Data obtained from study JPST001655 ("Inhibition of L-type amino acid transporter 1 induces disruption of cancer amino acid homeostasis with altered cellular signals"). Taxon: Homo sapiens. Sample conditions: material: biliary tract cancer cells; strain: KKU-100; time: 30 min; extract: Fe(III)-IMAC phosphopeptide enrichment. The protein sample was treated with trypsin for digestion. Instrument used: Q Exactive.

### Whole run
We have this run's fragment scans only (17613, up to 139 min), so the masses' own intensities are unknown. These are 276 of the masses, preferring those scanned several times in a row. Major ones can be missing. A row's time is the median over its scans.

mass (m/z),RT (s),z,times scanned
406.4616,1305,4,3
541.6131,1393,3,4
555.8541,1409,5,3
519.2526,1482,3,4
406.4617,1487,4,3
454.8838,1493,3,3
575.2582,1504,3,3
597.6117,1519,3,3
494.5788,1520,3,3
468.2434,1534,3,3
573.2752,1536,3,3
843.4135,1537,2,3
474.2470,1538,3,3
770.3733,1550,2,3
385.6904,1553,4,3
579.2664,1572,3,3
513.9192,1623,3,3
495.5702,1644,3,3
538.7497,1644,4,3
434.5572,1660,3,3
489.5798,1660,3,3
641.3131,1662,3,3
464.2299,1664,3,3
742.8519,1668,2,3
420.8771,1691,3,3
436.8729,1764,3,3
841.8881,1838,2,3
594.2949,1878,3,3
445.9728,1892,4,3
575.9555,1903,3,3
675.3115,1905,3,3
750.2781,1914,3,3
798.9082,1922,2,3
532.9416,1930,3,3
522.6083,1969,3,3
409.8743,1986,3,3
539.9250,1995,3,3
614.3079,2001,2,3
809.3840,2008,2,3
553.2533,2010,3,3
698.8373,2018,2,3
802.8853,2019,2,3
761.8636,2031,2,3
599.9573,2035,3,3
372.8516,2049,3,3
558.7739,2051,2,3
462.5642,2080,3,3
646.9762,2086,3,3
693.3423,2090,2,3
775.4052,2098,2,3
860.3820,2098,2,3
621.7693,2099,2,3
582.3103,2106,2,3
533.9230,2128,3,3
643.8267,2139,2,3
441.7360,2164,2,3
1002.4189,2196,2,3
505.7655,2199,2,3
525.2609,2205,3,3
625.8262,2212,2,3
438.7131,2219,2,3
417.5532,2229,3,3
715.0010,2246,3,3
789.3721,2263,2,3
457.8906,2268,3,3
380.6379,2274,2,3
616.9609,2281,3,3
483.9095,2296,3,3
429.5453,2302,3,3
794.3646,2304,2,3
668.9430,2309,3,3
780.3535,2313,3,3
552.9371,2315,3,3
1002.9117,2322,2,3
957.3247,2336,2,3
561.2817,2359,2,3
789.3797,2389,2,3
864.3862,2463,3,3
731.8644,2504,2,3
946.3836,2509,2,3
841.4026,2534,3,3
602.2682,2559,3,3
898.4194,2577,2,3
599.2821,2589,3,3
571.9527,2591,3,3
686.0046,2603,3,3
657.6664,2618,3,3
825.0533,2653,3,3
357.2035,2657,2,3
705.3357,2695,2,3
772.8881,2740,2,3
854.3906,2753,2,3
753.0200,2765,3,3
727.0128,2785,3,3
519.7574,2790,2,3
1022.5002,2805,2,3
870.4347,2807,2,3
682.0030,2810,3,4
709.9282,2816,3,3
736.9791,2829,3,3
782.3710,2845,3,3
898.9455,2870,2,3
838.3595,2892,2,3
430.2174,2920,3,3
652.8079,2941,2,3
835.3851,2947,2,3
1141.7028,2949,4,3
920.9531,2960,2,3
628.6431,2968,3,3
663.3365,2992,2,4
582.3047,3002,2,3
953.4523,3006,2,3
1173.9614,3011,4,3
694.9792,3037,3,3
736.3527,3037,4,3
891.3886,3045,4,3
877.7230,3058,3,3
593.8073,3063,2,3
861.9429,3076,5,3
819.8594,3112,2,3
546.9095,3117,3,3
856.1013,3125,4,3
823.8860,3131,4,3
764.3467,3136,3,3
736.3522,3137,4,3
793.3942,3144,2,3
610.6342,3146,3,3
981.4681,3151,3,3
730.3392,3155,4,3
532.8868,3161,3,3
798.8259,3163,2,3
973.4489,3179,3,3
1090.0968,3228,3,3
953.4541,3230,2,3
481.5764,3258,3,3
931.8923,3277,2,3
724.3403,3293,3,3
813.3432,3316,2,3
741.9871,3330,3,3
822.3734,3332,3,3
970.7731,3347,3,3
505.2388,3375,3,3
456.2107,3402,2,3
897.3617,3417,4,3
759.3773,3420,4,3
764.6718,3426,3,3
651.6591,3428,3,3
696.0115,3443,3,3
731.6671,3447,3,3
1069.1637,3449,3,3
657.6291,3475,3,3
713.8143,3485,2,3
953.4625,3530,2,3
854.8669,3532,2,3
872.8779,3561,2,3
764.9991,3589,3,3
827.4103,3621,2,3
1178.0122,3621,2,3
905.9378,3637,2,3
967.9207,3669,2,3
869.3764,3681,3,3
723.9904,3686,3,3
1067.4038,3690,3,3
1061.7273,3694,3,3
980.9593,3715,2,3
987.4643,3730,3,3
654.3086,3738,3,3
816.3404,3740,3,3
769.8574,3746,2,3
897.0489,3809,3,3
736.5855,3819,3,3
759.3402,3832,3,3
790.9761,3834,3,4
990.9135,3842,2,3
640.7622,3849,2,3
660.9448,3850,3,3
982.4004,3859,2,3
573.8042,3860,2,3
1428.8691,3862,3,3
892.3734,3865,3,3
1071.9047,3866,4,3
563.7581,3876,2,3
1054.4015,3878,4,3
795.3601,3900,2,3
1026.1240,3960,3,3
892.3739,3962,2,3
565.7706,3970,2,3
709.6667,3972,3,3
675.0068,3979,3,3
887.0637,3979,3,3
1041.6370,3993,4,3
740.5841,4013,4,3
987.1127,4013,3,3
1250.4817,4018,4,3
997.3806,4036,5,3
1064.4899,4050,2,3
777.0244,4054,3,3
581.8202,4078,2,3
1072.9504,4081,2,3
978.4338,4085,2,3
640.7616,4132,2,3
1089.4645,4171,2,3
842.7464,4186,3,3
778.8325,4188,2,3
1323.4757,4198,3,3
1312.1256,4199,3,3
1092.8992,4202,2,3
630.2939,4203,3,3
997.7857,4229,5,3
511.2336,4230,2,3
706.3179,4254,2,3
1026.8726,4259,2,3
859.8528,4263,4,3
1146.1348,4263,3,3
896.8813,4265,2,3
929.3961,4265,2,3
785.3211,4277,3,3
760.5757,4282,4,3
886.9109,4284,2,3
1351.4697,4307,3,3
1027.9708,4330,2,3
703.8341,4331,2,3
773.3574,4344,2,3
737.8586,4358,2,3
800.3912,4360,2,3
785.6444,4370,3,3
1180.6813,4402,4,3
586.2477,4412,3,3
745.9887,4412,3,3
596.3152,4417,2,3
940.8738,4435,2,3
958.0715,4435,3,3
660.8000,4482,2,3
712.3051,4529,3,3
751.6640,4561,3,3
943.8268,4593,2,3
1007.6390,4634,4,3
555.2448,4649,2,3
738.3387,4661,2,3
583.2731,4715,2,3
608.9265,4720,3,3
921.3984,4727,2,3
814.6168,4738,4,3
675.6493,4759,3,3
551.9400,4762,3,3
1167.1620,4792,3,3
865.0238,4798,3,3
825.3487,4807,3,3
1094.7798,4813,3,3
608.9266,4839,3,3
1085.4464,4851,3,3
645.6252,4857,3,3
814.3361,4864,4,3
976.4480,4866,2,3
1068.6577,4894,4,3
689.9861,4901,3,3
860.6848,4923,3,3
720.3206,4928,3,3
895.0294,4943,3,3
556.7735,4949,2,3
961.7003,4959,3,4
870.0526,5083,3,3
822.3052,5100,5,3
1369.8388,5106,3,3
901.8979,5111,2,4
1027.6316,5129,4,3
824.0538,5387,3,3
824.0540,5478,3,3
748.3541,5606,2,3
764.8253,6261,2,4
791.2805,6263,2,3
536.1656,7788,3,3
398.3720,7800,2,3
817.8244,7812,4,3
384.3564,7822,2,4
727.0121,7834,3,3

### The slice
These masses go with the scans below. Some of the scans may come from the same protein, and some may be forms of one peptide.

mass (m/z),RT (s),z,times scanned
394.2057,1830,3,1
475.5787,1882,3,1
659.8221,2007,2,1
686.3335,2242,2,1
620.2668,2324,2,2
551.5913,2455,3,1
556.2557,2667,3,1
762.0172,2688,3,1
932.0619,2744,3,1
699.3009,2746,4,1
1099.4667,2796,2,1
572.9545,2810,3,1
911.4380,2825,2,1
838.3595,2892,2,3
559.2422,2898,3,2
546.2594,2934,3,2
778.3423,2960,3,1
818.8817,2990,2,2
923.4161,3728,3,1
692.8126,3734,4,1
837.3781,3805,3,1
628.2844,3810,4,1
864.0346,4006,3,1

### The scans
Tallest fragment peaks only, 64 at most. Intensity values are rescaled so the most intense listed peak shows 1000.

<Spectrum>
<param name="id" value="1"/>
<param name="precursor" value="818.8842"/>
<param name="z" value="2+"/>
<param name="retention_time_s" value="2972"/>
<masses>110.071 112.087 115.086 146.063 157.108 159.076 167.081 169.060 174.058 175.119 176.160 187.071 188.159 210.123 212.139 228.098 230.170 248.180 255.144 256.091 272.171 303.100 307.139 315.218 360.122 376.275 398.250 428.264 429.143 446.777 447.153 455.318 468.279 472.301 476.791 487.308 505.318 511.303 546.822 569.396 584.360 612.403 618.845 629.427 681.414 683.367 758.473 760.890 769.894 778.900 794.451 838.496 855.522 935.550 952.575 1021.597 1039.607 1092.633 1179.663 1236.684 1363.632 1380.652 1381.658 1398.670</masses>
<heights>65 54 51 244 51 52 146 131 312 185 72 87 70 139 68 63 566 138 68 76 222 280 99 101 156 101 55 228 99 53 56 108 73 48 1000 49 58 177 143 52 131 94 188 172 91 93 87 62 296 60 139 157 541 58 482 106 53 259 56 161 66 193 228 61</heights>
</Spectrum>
Fragment ions: 175.119 = y1 +R, 272.171 = y2 +P, 629.427 = y3 +K(tmt), 758.473 = y4 +E, 855.522 = y5 +P, 952.575 = y6 +P, 476.791 = y6²⁺, 174.058 = b1 +(ac)-M, 303.100 = b2 +E, 360.122 = b3 +G, 447.153 = b4 +S, 157.108 = y1-H2O, 255.144 = y2-NH3, 612.403 = y3-NH3, 838.496 = y5-NH3, 935.550 = y6-NH3, 468.279 = y6-NH3²⁺, 1021.597 = y7-H3PO4, 511.303 = y7-H3PO4²⁺, 1092.633 = y8-H3PO4, 546.822 = y8-H3PO4²⁺, 1179.663 = y9-H3PO4, 1236.684 = y10-H3PO4, 618.845 = y10-H3PO4²⁺, 683.367 = y11-H3PO4²⁺, 429.143 = b4-H2O, 146.063 = a1, 769.894 = p-H3PO4²⁺, 159.076 = internal SA, 169.060 = internal EG-H2O, 187.071 = internal EG, 455.318 = internal K(tmt)P, 487.308 = internal EK(tmt), 584.360 = internal PEK(tmt), 681.414 = internal PPEK(tmt), 112.087 = imm. R-NH3, 230.170 = intact tag
Possible peptides:
- (ac)-MEGSAS(ph)PPEK(tmt)PR: 0.99

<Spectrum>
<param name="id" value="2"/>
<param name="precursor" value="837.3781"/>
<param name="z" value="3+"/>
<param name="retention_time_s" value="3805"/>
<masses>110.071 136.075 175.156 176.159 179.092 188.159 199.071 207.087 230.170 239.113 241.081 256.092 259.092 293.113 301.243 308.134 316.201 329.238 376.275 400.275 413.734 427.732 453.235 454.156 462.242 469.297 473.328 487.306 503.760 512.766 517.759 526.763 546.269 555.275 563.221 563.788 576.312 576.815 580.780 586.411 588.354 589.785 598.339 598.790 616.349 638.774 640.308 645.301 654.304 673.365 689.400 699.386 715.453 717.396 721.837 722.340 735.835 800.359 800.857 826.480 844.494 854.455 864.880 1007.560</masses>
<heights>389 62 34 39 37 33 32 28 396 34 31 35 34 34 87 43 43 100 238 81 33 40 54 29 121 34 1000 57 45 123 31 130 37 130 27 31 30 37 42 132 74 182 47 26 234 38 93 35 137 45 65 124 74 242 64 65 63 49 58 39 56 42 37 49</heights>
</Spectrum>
Fragment ions: 376.275 = y1 +K(tmt), 473.328 = y2 +P, 586.411 = y3 +L, 715.453 = y4 +E, 844.494 = y5 +E, 1007.560 = y6 +Y, 329.238 = b1 +(tmt)-V, 400.275 = b2 +A, 487.306 = b3 +S, 616.349 = b4 +E, 717.396 = b5 +T, 854.455 = b6 +H, 427.732 = b6²⁺, 826.480 = y5-H2O, 469.297 = b3-H2O, 598.339 = b4-H2O, 699.386 = b5-H2O, 462.242 = b7-H3PO4²⁺, 526.763 = b8-H3PO4²⁺, 555.275 = b9-H3PO4²⁺, 638.774 = b10-H3PO4²⁺, 301.243 = a1, 588.354 = a4, 689.400 = a5, 239.113 = internal TH, 241.081 = internal EE-H2O, 259.092 = internal EE, 293.113 = internal EY, 110.071 = imm. H, 136.075 = imm. Y, 230.170 = intact tag
Possible peptides:
- (tmt)-VASETHS(ph)EGS(ph)EYEELPK(tmt): 0.95

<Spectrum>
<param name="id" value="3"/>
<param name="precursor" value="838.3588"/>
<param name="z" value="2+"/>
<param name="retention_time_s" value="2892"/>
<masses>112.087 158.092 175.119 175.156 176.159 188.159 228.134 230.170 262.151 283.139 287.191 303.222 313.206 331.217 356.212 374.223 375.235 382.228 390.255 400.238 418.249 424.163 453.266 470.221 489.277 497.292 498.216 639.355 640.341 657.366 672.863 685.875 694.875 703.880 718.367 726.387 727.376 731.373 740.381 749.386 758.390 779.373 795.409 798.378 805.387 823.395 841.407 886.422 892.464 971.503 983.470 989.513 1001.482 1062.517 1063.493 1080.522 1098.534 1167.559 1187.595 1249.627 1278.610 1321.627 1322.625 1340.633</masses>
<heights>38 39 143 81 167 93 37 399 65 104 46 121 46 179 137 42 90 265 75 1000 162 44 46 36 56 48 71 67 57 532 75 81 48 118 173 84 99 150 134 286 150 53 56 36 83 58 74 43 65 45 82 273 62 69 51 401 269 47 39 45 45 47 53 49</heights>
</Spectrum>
Fragment ions: 175.119 = y1 +R, 262.151 = y2 +S, 375.235 = y3 +L, 489.277 = y4 +N, 657.366 = y6 +PA, 331.217 = b1 +(tmt)-T, 498.216 = b2 +S(ph), 158.092 = y1-NH3, 639.355 = y6-H2O, 640.341 = y6-NH3, 726.387 = y7-H3PO4, 886.422 = y8-H3PO4, 983.470 = y9-H3PO4, 1080.522 = y10-H3PO4, 400.238 = b2-H3PO4, 497.292 = b3-H3PO4, 303.222 = a1, 470.221 = a2, 228.134 = internal NL, 283.139 = internal PAN, 112.087 = imm. R-NH3, 230.170 = intact tag
Possible peptides:
- (tmt)-TS(ph)PPC(cam)S(ph)PANLSR: 0.95

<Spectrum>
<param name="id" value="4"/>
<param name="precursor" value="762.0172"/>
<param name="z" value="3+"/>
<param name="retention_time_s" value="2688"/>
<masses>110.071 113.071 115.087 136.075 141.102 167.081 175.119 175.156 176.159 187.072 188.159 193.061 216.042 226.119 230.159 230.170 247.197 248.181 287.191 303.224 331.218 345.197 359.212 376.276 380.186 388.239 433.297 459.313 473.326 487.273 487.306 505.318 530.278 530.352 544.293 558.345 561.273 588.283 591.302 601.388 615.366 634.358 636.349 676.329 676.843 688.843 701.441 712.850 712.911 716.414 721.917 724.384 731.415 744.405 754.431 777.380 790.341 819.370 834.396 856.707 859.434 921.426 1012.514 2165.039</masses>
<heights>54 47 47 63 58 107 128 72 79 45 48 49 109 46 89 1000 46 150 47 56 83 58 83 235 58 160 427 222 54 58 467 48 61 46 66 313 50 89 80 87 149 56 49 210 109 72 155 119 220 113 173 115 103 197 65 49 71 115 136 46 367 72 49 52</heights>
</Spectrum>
Fragment ions: 376.276 = y1 +K(tmt), 433.297 = y2 +G, 676.329 = y3 +Y(ph), 777.380 = y4 +T, 834.396 = y5 +G, 921.426 = y6 +S, 331.218 = b1 +(tmt)-T, 388.239 = b2 +G, 487.306 = b3 +V, 558.345 = b4 +A, 615.366 = b5 +G, 744.405 = b6 +E, 859.434 = b7 +D, 380.186 = y4-H2O²⁺, 303.224 = a1, 459.313 = a3, 530.352 = a4, 716.414 = a6, 187.072 = internal GE, 136.075 = imm. Y, 216.042 = imm. Y(ph), 230.170 = intact tag
Possible peptides:
- (tmt)-TGVAGEDM(ox)QDNSGTY(ph)GK(tmt): 0.90

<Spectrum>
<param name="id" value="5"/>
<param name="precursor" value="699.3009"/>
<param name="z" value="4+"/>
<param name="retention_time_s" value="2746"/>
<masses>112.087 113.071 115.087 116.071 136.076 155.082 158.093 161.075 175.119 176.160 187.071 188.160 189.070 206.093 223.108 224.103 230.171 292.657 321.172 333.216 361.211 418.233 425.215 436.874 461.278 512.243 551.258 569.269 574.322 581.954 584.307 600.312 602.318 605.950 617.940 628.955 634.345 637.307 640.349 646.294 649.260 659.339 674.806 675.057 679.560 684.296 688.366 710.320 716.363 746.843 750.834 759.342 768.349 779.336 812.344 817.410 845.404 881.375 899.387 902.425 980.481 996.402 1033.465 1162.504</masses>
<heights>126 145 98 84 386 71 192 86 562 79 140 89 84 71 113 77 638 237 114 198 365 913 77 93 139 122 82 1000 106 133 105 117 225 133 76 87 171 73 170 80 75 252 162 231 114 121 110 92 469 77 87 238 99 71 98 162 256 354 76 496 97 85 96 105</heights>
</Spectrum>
Fragment ions: 175.119 = y1 +R, 425.215 = y3 +SY, 512.243 = y4 +S, 569.269 = y5 +G, 684.296 = y6 +D, 361.211 = b1 +(tmt)-M, 418.233 = b2 +G, 602.318 = b4 +PS, 659.339 = b5 +G, 716.363 = b6 +G, 845.404 = b7 +E, 902.425 = b8 +G, 1033.465 = b9 +M, 1162.504 = b10 +E, 605.950 = b15³⁺, 158.093 = y1-NH3, 551.258 = y5-H2O, 996.402 = y9-H3PO4, 584.307 = b4-H2O, 333.216 = a1, 574.322 = a4, 688.366 = a6, 817.410 = a7, 674.806 = p-H3PO4⁴⁺, 155.082 = internal GP, 161.075 = internal GM-CO, 187.071 = internal GE, 189.070 = internal GM, 112.087 = imm. R-NH3, 136.076 = imm. Y, 230.171 = intact tag, 675.057 = p-H3PO4⁴⁺+i
Possible peptides:
- (tmt)-MGPSGGEGMEPERRDS(ph)QDGSSYR: 0.99

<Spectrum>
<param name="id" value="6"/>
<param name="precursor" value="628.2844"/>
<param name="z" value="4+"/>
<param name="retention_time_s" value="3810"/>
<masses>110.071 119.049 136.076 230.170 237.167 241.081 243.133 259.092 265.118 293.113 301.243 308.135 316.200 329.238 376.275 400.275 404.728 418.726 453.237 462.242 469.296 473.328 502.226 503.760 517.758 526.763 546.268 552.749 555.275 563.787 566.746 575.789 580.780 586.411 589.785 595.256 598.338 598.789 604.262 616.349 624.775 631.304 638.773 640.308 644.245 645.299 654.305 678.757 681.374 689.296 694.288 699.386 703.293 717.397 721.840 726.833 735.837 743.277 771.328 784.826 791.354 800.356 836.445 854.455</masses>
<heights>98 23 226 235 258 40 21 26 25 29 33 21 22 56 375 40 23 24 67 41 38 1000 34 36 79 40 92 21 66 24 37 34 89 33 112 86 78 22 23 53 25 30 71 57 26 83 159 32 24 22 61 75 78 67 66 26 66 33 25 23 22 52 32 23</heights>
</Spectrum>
Same neutral mass as scan 2, in a different charge state and at about the same time. Shared peaks include scan 2's b1, b2, b4, b5, b6, y1, y2 and y3.
Fragment ions: 376.275 = y1 +K(tmt), 473.328 = y2 +P, 237.167 = y2²⁺, 586.411 = y3 +L, 329.238 = b1 +(tmt)-V, 400.275 = b2 +A, 616.349 = b4 +SE, 717.397 = b5 +T, 854.455 = b6 +H, 604.262 = b9²⁺ +S(ph)EG, 469.296 = b3-H2O, 598.338 = b4-H2O, 699.386 = b5-H2O, 836.445 = b6-H2O, 418.726 = b6-H2O²⁺, 462.242 = b7-H3PO4²⁺, 502.226 = b7-H2O²⁺, 526.763 = b8-H3PO4²⁺, 566.746 = b8-H2O²⁺, 555.275 = b9-H3PO4²⁺, 595.256 = b9-H2O²⁺, 638.773 = b10-H3PO4²⁺, 678.757 = b10-H2O²⁺, 703.293 = b11-H3PO4²⁺, 743.277 = b11-H2O²⁺, 784.826 = b12-H3PO4²⁺, 301.243 = a1, 241.081 = internal EE-H2O, 243.133 = internal EL, 259.092 = internal EE, 265.118 = internal EY-CO, 293.113 = internal EY, 110.071 = imm. H, 136.076 = imm. Y, 230.170 = intact tag
Possible peptides:
- (tmt)-VASETHS(ph)EGS(ph)EYEELPK(tmt): 0.75
- (tmt)-VASETHS(ph)EGSEY(ph)EELPK(tmt): 0.10

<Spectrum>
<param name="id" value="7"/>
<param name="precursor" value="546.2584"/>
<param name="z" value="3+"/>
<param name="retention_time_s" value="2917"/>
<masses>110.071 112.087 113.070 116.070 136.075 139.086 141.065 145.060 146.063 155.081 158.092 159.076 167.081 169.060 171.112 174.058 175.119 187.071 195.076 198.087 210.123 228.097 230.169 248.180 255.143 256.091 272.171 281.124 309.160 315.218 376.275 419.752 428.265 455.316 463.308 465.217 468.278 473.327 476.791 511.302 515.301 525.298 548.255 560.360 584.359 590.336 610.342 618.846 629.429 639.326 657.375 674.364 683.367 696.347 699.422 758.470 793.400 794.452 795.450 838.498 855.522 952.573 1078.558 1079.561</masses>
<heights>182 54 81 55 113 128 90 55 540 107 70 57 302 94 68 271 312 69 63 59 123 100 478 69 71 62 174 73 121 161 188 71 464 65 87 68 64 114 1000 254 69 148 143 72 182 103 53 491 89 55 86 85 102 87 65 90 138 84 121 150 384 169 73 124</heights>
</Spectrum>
The same neutral mass as scan 1, in a different charge state. Shared peaks include scan 1's b1, y1, y2, y3, y4, y5, y6 and y6²⁺.
Fragment ions: 175.119 = y1 +R, 272.171 = y2 +P, 629.429 = y3 +K(tmt), 315.218 = y3²⁺, 758.470 = y4 +E, 855.522 = y5 +P, 428.265 = y5²⁺, 952.573 = y6 +P, 476.791 = y6²⁺, 639.326 = y9²⁺ +SAS(ph), 174.058 = b1 +(ac)-M, 158.092 = y1-NH3, 255.143 = y2-NH3, 838.498 = y5-NH3, 419.752 = y5-NH3²⁺, 468.278 = y6-NH3²⁺, 511.302 = y7-H3PO4²⁺, 590.336 = y9-H3PO4²⁺, 618.846 = y10-H3PO4²⁺, 683.367 = y11-H3PO4²⁺, 146.063 = a1, 141.065 = internal SA-H2O, 145.060 = internal GS, 159.076 = internal SA, 169.060 = internal EG-H2O, 187.071 = internal EG, 455.316 = internal K(tmt)P, 584.359 = internal PEK(tmt), 112.087 = imm. R-NH3, 230.169 = intact tag
Possible peptides:
- (ac)-MEGSAS(ph)PPEK(tmt)PR: 0.95

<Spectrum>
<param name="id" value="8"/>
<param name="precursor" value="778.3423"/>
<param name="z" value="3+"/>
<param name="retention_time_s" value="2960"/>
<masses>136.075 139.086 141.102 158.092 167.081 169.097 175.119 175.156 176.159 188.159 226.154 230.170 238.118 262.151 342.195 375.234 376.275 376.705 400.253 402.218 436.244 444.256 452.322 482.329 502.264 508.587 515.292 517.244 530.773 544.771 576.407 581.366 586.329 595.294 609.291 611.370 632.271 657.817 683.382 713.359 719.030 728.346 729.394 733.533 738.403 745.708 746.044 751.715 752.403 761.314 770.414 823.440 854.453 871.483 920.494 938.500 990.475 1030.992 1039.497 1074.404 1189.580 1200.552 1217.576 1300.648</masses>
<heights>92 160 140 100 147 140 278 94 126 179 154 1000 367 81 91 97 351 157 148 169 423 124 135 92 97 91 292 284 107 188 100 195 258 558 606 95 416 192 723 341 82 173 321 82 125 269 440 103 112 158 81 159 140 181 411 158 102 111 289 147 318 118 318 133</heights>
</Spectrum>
Fragment ions: 175.119 = y1 +R, 262.151 = y2 +S, 375.234 = y3 +I, 871.483 = b5, 436.244 = b5²⁺, 544.771 = b7²⁺ +C(cam)G, 1217.576 = b8 +E, 609.291 = b8²⁺, 657.817 = b9²⁺ +P, 158.092 = y1-NH3, 444.256 = y4-H3PO4, 515.292 = y5-H3PO4, 586.329 = y6-H3PO4, 683.382 = y7-H3PO4, 342.195 = y7-H3PO4²⁺, 482.329 = b2-NH3, 611.370 = b3-NH3, 854.453 = b5-NH3, 1200.552 = b8-NH3, 1189.580 = a8, 230.170 = intact tag
Possible peptides:
- (tmt)-LREQDC(cam)GEPAS(ph)PAAS(ph)ISR: 0.98

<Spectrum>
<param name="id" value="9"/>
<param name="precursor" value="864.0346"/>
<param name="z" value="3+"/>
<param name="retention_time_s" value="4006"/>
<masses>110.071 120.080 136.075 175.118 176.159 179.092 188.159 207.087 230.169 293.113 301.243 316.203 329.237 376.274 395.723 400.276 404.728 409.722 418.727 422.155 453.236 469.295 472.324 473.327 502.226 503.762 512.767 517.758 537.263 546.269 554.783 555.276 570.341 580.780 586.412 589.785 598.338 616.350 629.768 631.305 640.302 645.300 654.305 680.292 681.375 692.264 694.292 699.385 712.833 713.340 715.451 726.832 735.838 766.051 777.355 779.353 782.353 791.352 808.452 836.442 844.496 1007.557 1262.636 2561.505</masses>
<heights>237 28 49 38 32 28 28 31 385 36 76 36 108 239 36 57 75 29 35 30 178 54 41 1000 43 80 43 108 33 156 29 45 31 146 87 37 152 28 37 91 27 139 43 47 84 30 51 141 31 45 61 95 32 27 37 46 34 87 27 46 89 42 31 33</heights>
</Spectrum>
Against scan 2, the neutral mass is about 79.97 Da heavier. Recurring here: that scan's b1, b2, y1, y2, y3, y4, y5 and y6.
Fragment ions: 376.274 = y1 +K(tmt), 473.327 = y2 +P, 586.412 = y3 +L, 715.451 = y4 +E, 844.496 = y5 +E, 1007.557 = y6 +Y, 329.237 = b1 +(tmt)-V, 400.276 = b2 +A, 1262.636 = y9-H3PO4, 469.295 = b3-H3PO4, 598.338 = b4-H3PO4, 699.385 = b5-H3PO4, 779.353 = b5-H2O, 836.442 = b6-H3PO4, 418.727 = b6-H3PO4²⁺, 502.226 = b7-H3PO4²⁺, 301.243 = a1, 293.113 = internal EY, 422.155 = internal EYE, 110.071 = imm. H, 136.075 = imm. Y, 230.169 = intact tag
Possible peptides:
- (tmt)-VAS(ph)ETHS(ph)EGS(ph)EYEELPK(tmt): 0.85
- (tmt)-VASET(ph)HS(ph)EGS(ph)EYEELPK(tmt): 0.10

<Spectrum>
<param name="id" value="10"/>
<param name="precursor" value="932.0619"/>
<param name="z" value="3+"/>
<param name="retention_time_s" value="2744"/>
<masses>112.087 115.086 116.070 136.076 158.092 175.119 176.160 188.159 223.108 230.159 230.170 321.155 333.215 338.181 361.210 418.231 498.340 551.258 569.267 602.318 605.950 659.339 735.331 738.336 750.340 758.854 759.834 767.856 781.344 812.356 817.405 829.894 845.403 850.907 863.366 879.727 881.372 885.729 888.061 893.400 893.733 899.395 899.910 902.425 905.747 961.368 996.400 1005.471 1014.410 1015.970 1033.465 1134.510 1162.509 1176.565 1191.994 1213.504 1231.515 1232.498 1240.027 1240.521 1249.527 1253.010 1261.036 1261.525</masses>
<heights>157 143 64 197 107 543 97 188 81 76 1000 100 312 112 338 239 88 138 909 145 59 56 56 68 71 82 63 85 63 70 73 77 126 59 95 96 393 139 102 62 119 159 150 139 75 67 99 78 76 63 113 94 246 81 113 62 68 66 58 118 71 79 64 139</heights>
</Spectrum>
Same neutral mass as scan 5, at another charge and at about the same time. Recurring here: that scan's b4, b5, b7, b8, b9, b10, y1 and y5.
Fragment ions: 175.119 = y1 +R, 338.181 = y2 +Y, 569.267 = y5 +GSS, 812.356 = y7 +QD, 881.372 = y14²⁺, 361.210 = b1 +(tmt)-M, 418.231 = b2 +G, 602.318 = b4 +PS, 659.339 = b5 +G, 845.403 = b7 +GE, 902.425 = b8 +G, 1033.465 = b9 +M, 1162.509 = b10 +E, 850.907 = b14²⁺, 158.092 = y1-NH3, 321.155 = y2-NH3, 551.258 = y5-H2O, 996.400 = y9-H3PO4, 767.856 = y13-H3PO4²⁺, 899.910 = b15-NH3²⁺, 333.215 = a1, 817.405 = a7, 1005.471 = a9, 1134.510 = a10, 112.087 = imm. R-NH3, 136.076 = imm. Y, 230.170 = intact tag
Possible peptides:
- (tmt)-MGPSGGEGMEPERRDS(ph)QDGSSYR: 0.95

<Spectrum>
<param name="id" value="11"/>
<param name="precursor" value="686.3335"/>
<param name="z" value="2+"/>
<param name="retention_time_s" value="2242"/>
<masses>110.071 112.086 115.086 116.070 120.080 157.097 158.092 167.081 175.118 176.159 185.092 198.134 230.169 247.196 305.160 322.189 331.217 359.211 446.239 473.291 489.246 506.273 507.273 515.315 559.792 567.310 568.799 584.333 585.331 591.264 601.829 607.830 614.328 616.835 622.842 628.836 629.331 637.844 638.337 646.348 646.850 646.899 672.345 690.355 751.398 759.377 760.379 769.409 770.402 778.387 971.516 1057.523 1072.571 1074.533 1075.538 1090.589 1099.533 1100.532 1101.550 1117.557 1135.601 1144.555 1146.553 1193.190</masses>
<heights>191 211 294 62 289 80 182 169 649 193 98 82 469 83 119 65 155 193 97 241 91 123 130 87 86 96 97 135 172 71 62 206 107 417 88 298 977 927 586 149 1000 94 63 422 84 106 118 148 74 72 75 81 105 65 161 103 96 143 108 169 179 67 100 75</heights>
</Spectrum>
Fragment ions: 175.118 = y1 +R, 322.189 = y2 +F, 506.273 = y4 +PS, 690.355 = y6 +PS, 359.211 = b1 +(tmt)-E, 515.315 = b2 +R, 158.092 = y1-NH3, 305.160 = y2-NH3, 489.246 = y4-NH3, 672.345 = y6-H2O, 759.377 = y7-H3PO4, 584.333 = b3-H3PO4, 331.217 = a1, 112.086 = imm. R-NH3, 120.080 = imm. F, 230.169 = intact tag
Possible peptides:
- (tmt)-ERS(ph)PSPSFR: 0.99

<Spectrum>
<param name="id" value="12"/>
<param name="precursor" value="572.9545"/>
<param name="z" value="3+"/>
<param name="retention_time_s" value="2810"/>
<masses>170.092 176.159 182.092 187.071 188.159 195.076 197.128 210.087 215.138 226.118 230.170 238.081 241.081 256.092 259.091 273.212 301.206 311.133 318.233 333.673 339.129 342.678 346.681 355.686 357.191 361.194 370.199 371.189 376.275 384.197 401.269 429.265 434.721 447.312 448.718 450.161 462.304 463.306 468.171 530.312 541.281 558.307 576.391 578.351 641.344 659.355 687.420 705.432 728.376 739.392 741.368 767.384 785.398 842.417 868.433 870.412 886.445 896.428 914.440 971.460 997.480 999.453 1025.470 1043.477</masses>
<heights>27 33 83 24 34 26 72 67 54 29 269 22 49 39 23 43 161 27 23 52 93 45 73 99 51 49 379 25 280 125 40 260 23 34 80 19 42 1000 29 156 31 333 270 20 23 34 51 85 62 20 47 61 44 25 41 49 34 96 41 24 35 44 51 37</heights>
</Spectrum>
Fragment ions: 376.275 = y1 +K(tmt), 463.306 = y2 +S, 576.391 = y3 +I, 705.432 = y4 +E, 301.206 = b1 +(tmt)-A, 429.265 = b2 +Q, 558.307 = b3 +E, 659.355 = b4 +T, 687.420 = y4-H2O, 541.281 = b3-NH3, 641.344 = b4-H2O, 728.376 = b5-H3PO4, 785.398 = b6-H3PO4, 914.440 = b7-H3PO4, 1043.477 = b8-H3PO4, 273.212 = a1, 401.269 = a2, 530.312 = a3, 187.071 = internal GE, 241.081 = internal EE-H2O, 259.091 = internal EE, 230.170 = intact tag
Possible peptides:
- (tmt)-AQETS(ph)GEEISK(tmt): 0.95

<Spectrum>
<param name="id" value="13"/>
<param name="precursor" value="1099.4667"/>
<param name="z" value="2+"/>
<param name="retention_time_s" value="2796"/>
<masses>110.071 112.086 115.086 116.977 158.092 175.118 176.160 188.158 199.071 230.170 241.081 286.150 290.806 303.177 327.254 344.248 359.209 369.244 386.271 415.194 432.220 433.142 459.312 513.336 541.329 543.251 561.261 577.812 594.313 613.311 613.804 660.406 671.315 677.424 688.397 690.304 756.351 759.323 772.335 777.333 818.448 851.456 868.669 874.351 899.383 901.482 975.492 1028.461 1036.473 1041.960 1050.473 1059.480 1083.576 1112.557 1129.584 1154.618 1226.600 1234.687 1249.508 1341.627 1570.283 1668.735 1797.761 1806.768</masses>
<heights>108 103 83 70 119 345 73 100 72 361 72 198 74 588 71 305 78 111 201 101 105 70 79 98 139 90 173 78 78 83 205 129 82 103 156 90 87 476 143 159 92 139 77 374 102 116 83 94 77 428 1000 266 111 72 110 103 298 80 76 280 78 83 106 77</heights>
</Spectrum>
Fragment ions: 175.118 = y1 +R, 303.177 = y2 +Q, 432.220 = y3 +E, 561.261 = y4 +E, 690.304 = y5 +E, 386.271 = b1 +(tmt)-R, 1226.600 = b8, 613.804 = b8²⁺, 1341.627 = b9 +D, 671.315 = b9²⁺, 158.092 = y1-NH3, 286.150 = y2-NH3, 415.194 = y3-NH3, 543.251 = y4-H2O, 759.323 = y6-H3PO4, 874.351 = y7-H3PO4, 541.329 = b3-NH3, 688.397 = b4-NH3, 851.456 = b5-NH3, 1668.735 = b12-H3PO4, 1797.761 = b13-H3PO4, 899.383 = b13-H3PO4²⁺, 1050.473 = p-H3PO4²⁺, 112.086 = imm. R-NH3, 230.170 = intact tag
Possible peptides:
- (tmt)-RTAFYNEDDS(ph)EEEQR: 0.99

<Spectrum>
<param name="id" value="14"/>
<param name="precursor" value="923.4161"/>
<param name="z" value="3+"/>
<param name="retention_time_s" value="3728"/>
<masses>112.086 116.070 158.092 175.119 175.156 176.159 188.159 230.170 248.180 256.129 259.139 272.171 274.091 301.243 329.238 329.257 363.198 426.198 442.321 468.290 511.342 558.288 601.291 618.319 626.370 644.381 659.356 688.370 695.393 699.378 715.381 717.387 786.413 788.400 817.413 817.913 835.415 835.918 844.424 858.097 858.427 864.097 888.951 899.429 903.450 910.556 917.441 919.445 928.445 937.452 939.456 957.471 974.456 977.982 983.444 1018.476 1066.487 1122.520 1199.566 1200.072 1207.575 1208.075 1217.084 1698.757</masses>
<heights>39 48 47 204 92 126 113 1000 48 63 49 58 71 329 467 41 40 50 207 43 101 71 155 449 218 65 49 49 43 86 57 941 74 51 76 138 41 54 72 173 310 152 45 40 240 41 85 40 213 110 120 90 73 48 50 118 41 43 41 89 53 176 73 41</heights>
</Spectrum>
Fragment ions: 175.119 = y1 +R, 363.198 = y3 +ST, 618.319 = y6 +PGT, 717.387 = y7 +V, 903.450 = y9 +AD, 1018.476 = y10 +D, 688.370 = y11²⁺ +K(tmt), 817.413 = y13²⁺ +EE, 329.238 = b1 +(tmt)-V, 442.321 = b2 +L, 158.092 = y1-NH3, 259.139 = y2-NH3, 601.291 = y6-NH3, 699.378 = y7-H2O, 511.342 = b3-H3PO4, 626.370 = b4-H3PO4, 301.243 = a1, 256.129 = internal PGT, 659.356 = internal K(tmt)DAD, 112.086 = imm. R-NH3, 230.170 = intact tag, 817.913 = y13²⁺+i
Possible peptides:
- (tmt)-VLS(ph)DS(ph)EDEEK(tmt)DADVPGTSTR: 0.99

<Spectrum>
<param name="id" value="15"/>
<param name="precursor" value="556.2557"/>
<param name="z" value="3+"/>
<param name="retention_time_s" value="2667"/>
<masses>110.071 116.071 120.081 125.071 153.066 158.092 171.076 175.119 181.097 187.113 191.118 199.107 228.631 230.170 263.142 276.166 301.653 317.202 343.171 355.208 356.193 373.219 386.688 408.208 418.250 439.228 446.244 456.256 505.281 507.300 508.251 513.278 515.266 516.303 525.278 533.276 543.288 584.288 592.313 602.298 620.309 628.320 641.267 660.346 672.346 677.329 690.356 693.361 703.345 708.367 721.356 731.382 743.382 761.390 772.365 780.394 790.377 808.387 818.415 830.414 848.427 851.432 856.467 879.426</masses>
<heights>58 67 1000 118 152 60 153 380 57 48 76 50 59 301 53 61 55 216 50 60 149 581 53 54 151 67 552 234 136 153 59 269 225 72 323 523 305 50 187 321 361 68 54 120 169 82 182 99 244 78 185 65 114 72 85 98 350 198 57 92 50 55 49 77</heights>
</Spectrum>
Fragment ions: 175.119 = y1 +R, 276.166 = y2 +T, 373.219 = y3 +P, 187.113 = y3²⁺, 641.267 = y5 +ST(ph), 317.202 = b1 +(tmt)-S, 446.244 = b2 +E, 533.276 = b3 +S, 620.309 = b4 +S, 721.356 = b5 +T, 808.387 = b6 +S, 879.426 = b7 +A, 158.092 = y1-NH3, 355.208 = y3-H2O, 356.193 = y3-NH3, 456.256 = y4-H3PO4, 228.631 = y4-H3PO4²⁺, 543.288 = y5-H3PO4, 690.356 = y6-H3PO4, 761.390 = y7-H3PO4, 848.427 = y8-H3PO4, 515.266 = b3-H2O, 602.298 = b4-H2O, 703.345 = b5-H2O, 790.377 = b6-H2O, 418.250 = a2, 505.281 = a3, 592.313 = a4, 693.361 = a5, 780.394 = a6, 851.432 = a7, 181.097 = internal PT-H2O, 199.107 = internal PT, 120.081 = imm. F, 230.170 = intact tag
Possible peptides:
- (tmt)-SESSTSAFST(ph)PTR: 0.95

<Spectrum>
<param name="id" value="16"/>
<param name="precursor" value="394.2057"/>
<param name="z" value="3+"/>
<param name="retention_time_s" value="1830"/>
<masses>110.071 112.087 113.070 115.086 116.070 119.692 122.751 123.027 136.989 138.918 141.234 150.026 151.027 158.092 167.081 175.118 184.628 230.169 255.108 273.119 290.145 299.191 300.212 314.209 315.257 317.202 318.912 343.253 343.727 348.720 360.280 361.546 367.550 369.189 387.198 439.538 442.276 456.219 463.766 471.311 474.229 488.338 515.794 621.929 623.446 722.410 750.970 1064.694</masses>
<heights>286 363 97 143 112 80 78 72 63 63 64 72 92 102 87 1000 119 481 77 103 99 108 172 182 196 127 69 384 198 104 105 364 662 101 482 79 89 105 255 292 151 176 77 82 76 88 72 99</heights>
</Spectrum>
Fragment ions: 175.118 = y1 +R, 290.145 = y2 +D, 387.198 = y3 +P, 343.253 = b1 +(tmt)-L, 471.311 = b2 +Q, 314.209 = b3²⁺ +R, 158.092 = y1-NH3, 273.119 = y2-NH3, 369.189 = y3-H2O, 456.219 = y4-H3PO4, 348.720 = b4-H3PO4²⁺, 315.257 = a1, 361.546 = p-H3PO4³⁺, 112.087 = imm. R-NH3, 230.169 = intact tag
Possible peptides:
- (tmt)-LQRS(ph)PDR: 0.99

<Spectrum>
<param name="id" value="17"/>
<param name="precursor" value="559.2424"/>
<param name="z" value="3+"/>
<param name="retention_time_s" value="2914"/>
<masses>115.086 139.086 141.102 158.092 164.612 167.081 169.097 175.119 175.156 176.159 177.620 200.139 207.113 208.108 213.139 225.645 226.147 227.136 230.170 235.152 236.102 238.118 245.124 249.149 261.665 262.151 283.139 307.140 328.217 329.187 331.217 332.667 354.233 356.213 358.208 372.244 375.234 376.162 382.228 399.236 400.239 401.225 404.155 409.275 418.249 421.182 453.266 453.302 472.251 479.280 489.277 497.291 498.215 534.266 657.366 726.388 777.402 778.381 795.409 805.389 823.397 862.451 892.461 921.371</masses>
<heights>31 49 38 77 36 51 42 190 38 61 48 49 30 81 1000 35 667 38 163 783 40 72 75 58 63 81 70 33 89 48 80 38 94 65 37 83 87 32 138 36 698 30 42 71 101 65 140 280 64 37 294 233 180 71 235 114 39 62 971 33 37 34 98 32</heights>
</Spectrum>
The same neutral mass as scan 3, in a different charge state and at about the same time. The peaks in common include that scan's b1, b2, y1, y2, y3, y4 and y6.
Fragment ions: 175.119 = y1 +R, 262.151 = y2 +S, 375.234 = y3 +L, 489.277 = y4 +N, 657.366 = y6 +PA, 329.187 = y6²⁺, 331.217 = b1 +(tmt)-T, 498.215 = b2 +S(ph), 158.092 = y1-NH3, 245.124 = y2-NH3, 358.208 = y3-NH3, 472.251 = y4-NH3, 726.388 = y7-H3PO4, 400.239 = b2-H3PO4, 497.291 = b3-H3PO4, 921.371 = b6-H3PO4, 283.139 = internal PAN, 230.170 = intact tag
Possible peptides:
- (tmt)-TS(ph)PPC(cam)S(ph)PANLSR: 0.99

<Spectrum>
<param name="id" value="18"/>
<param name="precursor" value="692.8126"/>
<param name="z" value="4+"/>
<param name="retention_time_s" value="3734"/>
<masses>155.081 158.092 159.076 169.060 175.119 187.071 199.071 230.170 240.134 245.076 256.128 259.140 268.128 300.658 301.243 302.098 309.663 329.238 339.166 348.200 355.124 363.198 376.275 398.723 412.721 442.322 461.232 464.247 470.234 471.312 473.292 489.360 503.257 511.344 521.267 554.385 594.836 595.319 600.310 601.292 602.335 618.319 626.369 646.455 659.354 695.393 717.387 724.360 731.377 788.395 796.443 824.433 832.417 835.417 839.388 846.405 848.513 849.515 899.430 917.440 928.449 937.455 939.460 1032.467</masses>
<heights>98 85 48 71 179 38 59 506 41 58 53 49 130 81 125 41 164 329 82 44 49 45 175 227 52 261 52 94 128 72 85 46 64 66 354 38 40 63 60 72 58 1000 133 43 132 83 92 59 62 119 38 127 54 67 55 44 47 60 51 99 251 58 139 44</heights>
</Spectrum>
Same neutral mass as scan 14, at another charge and at about the same time. Recurring here: scan 14's b1, b2, y1, y3, y6 and y7.
Fragment ions: 175.119 = y1 +R, 363.198 = y3 +ST, 464.247 = y4 +T, 521.267 = y5 +G, 618.319 = y6 +P, 309.663 = y6²⁺, 717.387 = y7 +V, 832.417 = y8 +D, 329.238 = b1 +(tmt)-V, 442.322 = b2 +L, 158.092 = y1-NH3, 259.140 = y2-NH3, 503.257 = y5-H2O, 600.310 = y6-H2O, 601.292 = y6-NH3, 300.658 = y6-H2O²⁺, 511.344 = b3-H3PO4, 626.369 = b4-H3PO4, 301.243 = a1, 155.081 = internal PG, 159.076 = internal GT, 187.071 = internal DA, 245.076 = internal ED, 256.128 = internal PGT, 302.098 = internal DAD, 473.292 = internal K(tmt)D, 602.335 = internal EK(tmt)D, 659.354 = internal K(tmt)DAD, 731.377 = internal DEEK(tmt), 230.170 = intact tag
Possible peptides:
- (tmt)-VLS(ph)DS(ph)EDEEK(tmt)DADVPGTSTR: 0.99

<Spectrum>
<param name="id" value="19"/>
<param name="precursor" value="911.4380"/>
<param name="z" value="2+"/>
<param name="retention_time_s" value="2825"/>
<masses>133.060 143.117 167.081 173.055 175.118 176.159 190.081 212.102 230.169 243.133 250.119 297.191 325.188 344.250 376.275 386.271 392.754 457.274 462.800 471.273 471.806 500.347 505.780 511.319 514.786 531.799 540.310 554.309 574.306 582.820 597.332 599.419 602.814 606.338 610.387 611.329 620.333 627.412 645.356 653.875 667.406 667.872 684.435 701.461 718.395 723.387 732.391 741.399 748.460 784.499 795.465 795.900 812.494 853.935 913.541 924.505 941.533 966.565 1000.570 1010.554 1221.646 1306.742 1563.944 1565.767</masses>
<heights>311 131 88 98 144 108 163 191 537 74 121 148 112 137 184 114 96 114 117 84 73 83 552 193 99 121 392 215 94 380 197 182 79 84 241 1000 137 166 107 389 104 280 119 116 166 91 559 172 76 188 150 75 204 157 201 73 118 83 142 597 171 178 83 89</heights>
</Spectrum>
Fragment ions: 133.060 = y1 +N, 190.081 = y2 +G, 386.271 = b1 +(tmt)-R, 627.412 = b4 +AAV, 684.435 = b5 +G, 812.494 = b6 +Q, 941.533 = b7 +E, 173.055 = y2-NH3, 511.319 = b3-NH3, 610.387 = b4-NH3, 667.406 = b5-NH3, 795.465 = b6-NH3, 924.505 = b7-NH3, 1010.554 = b8-H3PO4, 505.780 = b8-H3PO4²⁺, 554.309 = b9-H3PO4²⁺, 582.820 = b10-H3PO4²⁺, 1221.646 = b11-H3PO4, 611.329 = b11-H3PO4²⁺, 667.872 = b12-H3PO4²⁺, 732.391 = b13-H3PO4²⁺, 500.347 = a3, 599.419 = a4, 784.499 = a6, 913.541 = a7, 212.102 = internal PGG, 243.133 = internal LE, 325.188 = internal PGGL, 230.169 = intact tag
Possible peptides:
- (tmt)-RAAVGQES(ph)PGGLEAGN: 0.99

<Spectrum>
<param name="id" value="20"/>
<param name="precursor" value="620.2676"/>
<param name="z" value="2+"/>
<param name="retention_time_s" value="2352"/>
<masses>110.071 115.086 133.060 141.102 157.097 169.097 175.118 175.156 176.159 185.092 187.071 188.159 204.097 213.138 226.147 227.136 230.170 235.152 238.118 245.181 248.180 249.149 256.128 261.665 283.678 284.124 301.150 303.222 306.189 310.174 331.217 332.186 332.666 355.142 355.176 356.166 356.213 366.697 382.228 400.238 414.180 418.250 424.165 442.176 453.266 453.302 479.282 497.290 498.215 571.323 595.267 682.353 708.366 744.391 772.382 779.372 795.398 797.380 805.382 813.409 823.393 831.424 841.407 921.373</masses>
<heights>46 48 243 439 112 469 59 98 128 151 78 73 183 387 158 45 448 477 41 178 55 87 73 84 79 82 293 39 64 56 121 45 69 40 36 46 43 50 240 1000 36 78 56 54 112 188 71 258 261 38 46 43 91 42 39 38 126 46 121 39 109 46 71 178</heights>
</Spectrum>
Fragment ions: 133.060 = y1 +N, 204.097 = y2 +A, 301.150 = y3 +P, 331.217 = b1 +(tmt)-T, 498.215 = b2 +S(ph), 595.267 = b3 +P, 187.071 = y2-NH3, 284.124 = y3-NH3, 400.238 = b2-H3PO4, 497.290 = b3-H3PO4, 841.407 = b6-H3PO4, 921.373 = b6-H2O, 303.222 = a1, 238.118 = internal SPA-H2O, 256.128 = internal SPA, 355.142 = internal PPC(cam), 442.176 = internal PPC(cam)S, 230.170 = intact tag
Possible peptides:
- (tmt)-TS(ph)PPC(cam)SPAN: 0.95

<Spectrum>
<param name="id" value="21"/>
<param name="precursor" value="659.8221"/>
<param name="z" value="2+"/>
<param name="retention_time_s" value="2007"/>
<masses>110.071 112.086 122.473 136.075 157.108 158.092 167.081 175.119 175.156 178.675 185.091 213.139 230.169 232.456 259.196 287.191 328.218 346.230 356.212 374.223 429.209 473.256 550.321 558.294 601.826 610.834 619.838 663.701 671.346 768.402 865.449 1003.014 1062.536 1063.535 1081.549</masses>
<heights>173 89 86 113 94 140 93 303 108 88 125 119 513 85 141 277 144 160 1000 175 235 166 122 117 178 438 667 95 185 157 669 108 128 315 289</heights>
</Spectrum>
Fragment ions: 175.119 = y1 +R, 671.346 = y7, 768.402 = y8 +P, 865.449 = y9 +P, 287.191 = b1 +(tmt)-G, 157.108 = y1-H2O, 158.092 = y1-NH3, 356.212 = b2-H3PO4, 550.321 = b4-H3PO4, 259.196 = a1, 610.834 = p-H3PO4²⁺, 167.081 = internal PS-H2O, 185.091 = internal PS, 112.086 = imm. R-NH3, 230.169 = intact tag
Possible peptides:
- (tmt)-GS(ph)PPPAPSGSR: 0.99

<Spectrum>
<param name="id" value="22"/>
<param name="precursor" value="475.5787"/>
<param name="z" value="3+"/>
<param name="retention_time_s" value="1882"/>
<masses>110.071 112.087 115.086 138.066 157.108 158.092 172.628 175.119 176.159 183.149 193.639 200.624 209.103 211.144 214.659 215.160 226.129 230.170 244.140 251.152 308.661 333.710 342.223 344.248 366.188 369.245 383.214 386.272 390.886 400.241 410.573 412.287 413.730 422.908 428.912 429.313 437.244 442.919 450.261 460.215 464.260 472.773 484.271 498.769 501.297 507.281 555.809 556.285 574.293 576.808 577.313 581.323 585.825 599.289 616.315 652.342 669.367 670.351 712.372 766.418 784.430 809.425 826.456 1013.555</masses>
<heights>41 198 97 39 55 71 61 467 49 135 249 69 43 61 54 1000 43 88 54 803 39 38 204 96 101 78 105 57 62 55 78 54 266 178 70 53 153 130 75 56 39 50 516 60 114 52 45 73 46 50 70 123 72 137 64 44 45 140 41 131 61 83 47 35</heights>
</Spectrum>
Fragment ions: 175.119 = y1 +R, 386.272 = b1 +(tmt)-R, 193.639 = b1²⁺, 501.297 = b2 +D, 251.152 = b2²⁺, 464.260 = b6²⁺, 157.108 = y1-H2O, 158.092 = y1-NH3, 400.241 = y3-H3PO4, 200.624 = y3-H3PO4²⁺, 616.315 = y5-H3PO4, 308.661 = y5-H3PO4²⁺, 826.456 = y7-H3PO4, 413.730 = y7-H3PO4²⁺, 484.271 = b2-NH3, 581.323 = b3-NH3, 498.769 = b7-H3PO4²⁺, 442.919 = p-H3PO4³⁺, 183.149 = internal PI-CO, 211.144 = internal PI, 112.087 = imm. R-NH3, 230.170 = intact tag
Possible peptides:
- (tmt)-RDPISES(ph)RR: 0.98

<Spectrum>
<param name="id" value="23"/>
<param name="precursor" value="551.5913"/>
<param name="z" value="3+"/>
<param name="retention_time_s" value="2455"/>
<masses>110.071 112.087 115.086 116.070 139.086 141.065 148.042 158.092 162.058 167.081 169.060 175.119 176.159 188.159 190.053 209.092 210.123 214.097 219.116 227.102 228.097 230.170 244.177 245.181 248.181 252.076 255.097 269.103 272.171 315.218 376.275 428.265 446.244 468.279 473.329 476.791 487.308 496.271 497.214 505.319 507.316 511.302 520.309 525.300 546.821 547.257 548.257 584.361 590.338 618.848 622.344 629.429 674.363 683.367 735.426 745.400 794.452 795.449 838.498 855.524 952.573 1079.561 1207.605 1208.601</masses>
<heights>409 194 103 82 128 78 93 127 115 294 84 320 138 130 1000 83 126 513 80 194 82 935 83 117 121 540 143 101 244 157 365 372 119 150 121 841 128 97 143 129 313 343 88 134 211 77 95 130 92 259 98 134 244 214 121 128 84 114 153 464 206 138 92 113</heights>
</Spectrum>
Against scan 1, the neutral mass is about 16.00 Da heavier. Recurring here: that scan's y1, y2, y3, y5, y6 and y6²⁺. Moved by the same mass: that scan's b1 to 190.053.
Fragment ions: 175.119 = y1 +R, 272.171 = y2 +P, 629.429 = y3 +K(tmt), 315.218 = y3²⁺, 855.524 = y5 +PE, 428.265 = y5²⁺, 952.573 = y6 +P, 476.791 = y6²⁺, 190.053 = b1 +(ac)-M(ox), 158.092 = y1-NH3, 838.498 = y5-NH3, 468.279 = y6-NH3²⁺, 511.302 = y7-H3PO4²⁺, 546.821 = y8-H3PO4²⁺, 590.338 = y9-H3PO4²⁺, 618.848 = y10-H3PO4²⁺, 683.367 = y11-H3PO4²⁺, 255.097 = b2-CH4SO, 162.058 = a1, 209.092 = internal PE-H2O, 227.102 = internal PE, 487.308 = internal EK(tmt), 584.361 = internal PEK(tmt), 112.087 = imm. R-NH3, 230.170 = intact tag
Possible peptides:
- (ac)-M(ox)EGSAS(ph)PPEK(tmt)PR: 0.95

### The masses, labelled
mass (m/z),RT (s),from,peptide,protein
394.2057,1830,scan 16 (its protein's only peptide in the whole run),(tmt)-LQRS(ph)PDR,BRPF3 (rests on one peptide)
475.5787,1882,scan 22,(tmt)-RDPISES(ph)RR,FZD6
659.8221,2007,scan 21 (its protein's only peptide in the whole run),(tmt)-GS(ph)PPPAPSGSR,NOTO (rests on one peptide)
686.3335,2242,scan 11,(tmt)-ERS(ph)PSPSFR,PCYT1A
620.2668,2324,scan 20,(tmt)-TS(ph)PPC(cam)SPAN,PCYT1A
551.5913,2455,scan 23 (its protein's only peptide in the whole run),(ac)-M(ox)EGSAS(ph)PPEK(tmt)PR,SLC46A1 (rests on one peptide)
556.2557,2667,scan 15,(tmt)-SESSTSAFST(ph)PTR,PHIP
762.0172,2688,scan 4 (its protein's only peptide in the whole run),(tmt)-TGVAGEDM(ox)QDNSGTY(ph)GK(tmt),PRKCD (rests on one peptide)
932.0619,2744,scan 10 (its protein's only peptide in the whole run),(tmt)-MGPSGGEGMEPERRDS(ph)QDGSSYR,LASP1 (rests on one peptide)
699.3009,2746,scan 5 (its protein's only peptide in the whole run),(tmt)-MGPSGGEGMEPERRDS(ph)QDGSSYR,LASP1 (rests on one peptide)
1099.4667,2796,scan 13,(tmt)-RTAFYNEDDS(ph)EEEQR,PHIP
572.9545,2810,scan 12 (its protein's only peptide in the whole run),(tmt)-AQETS(ph)GEEISK(tmt),IGFBP1 (rests on one peptide)
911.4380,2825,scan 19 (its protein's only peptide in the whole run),(tmt)-RAAVGQES(ph)PGGLEAGN,PDS5A (rests on one peptide)
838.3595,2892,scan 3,(tmt)-TS(ph)PPC(cam)S(ph)PANLSR,PCYT1A
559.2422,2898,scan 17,(tmt)-TS(ph)PPC(cam)S(ph)PANLSR,PCYT1A
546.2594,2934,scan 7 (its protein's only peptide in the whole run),(ac)-MEGSAS(ph)PPEK(tmt)PR,SLC46A1 (rests on one peptide)
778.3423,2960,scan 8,(tmt)-LREQDC(cam)GEPAS(ph)PAAS(ph)ISR,FZD6
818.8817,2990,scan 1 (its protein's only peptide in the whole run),(ac)-MEGSAS(ph)PPEK(tmt)PR,SLC46A1 (rests on one peptide)
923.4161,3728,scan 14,(tmt)-VLS(ph)DS(ph)EDEEK(tmt)DADVPGTSTR,PHIP
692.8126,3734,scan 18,(tmt)-VLS(ph)DS(ph)EDEEK(tmt)DADVPGTSTR,PHIP
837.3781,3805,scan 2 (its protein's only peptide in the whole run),(tmt)-VASETHS(ph)EGS(ph)EYEELPK(tmt),PRRC2B (rests on one peptide)
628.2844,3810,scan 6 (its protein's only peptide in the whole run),(tmt)-VASETHS(ph)EGS(ph)EYEELPK(tmt) (site uncertain),PRRC2B (rests on one peptide)
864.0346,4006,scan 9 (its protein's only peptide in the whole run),(tmt)-VAS(ph)ETHS(ph)EGS(ph)EYEELPK(tmt) (site uncertain),PRRC2B (rests on one peptide)

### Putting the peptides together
- Scans 3, 11, 17 and 20: 3 peptides of Choline-phosphate cytidylyltransferase A (PCYT1A, P49585). These scans cover residues 327-335 and 342-353 of its 367 residues.
- Scans 8 and 22: 2 peptides of Frizzled-6 (FZD6, O60353). These scans cover residues 513-521 and 610-627 of its 706 residues.
- Scans 13, 14, 15 and 18: 3 peptides of PH-interacting protein (PHIP, Q8WWQ0). These scans cover residues 1279-1298, 1471-1483 and 1774-1788 of its 1821 residues.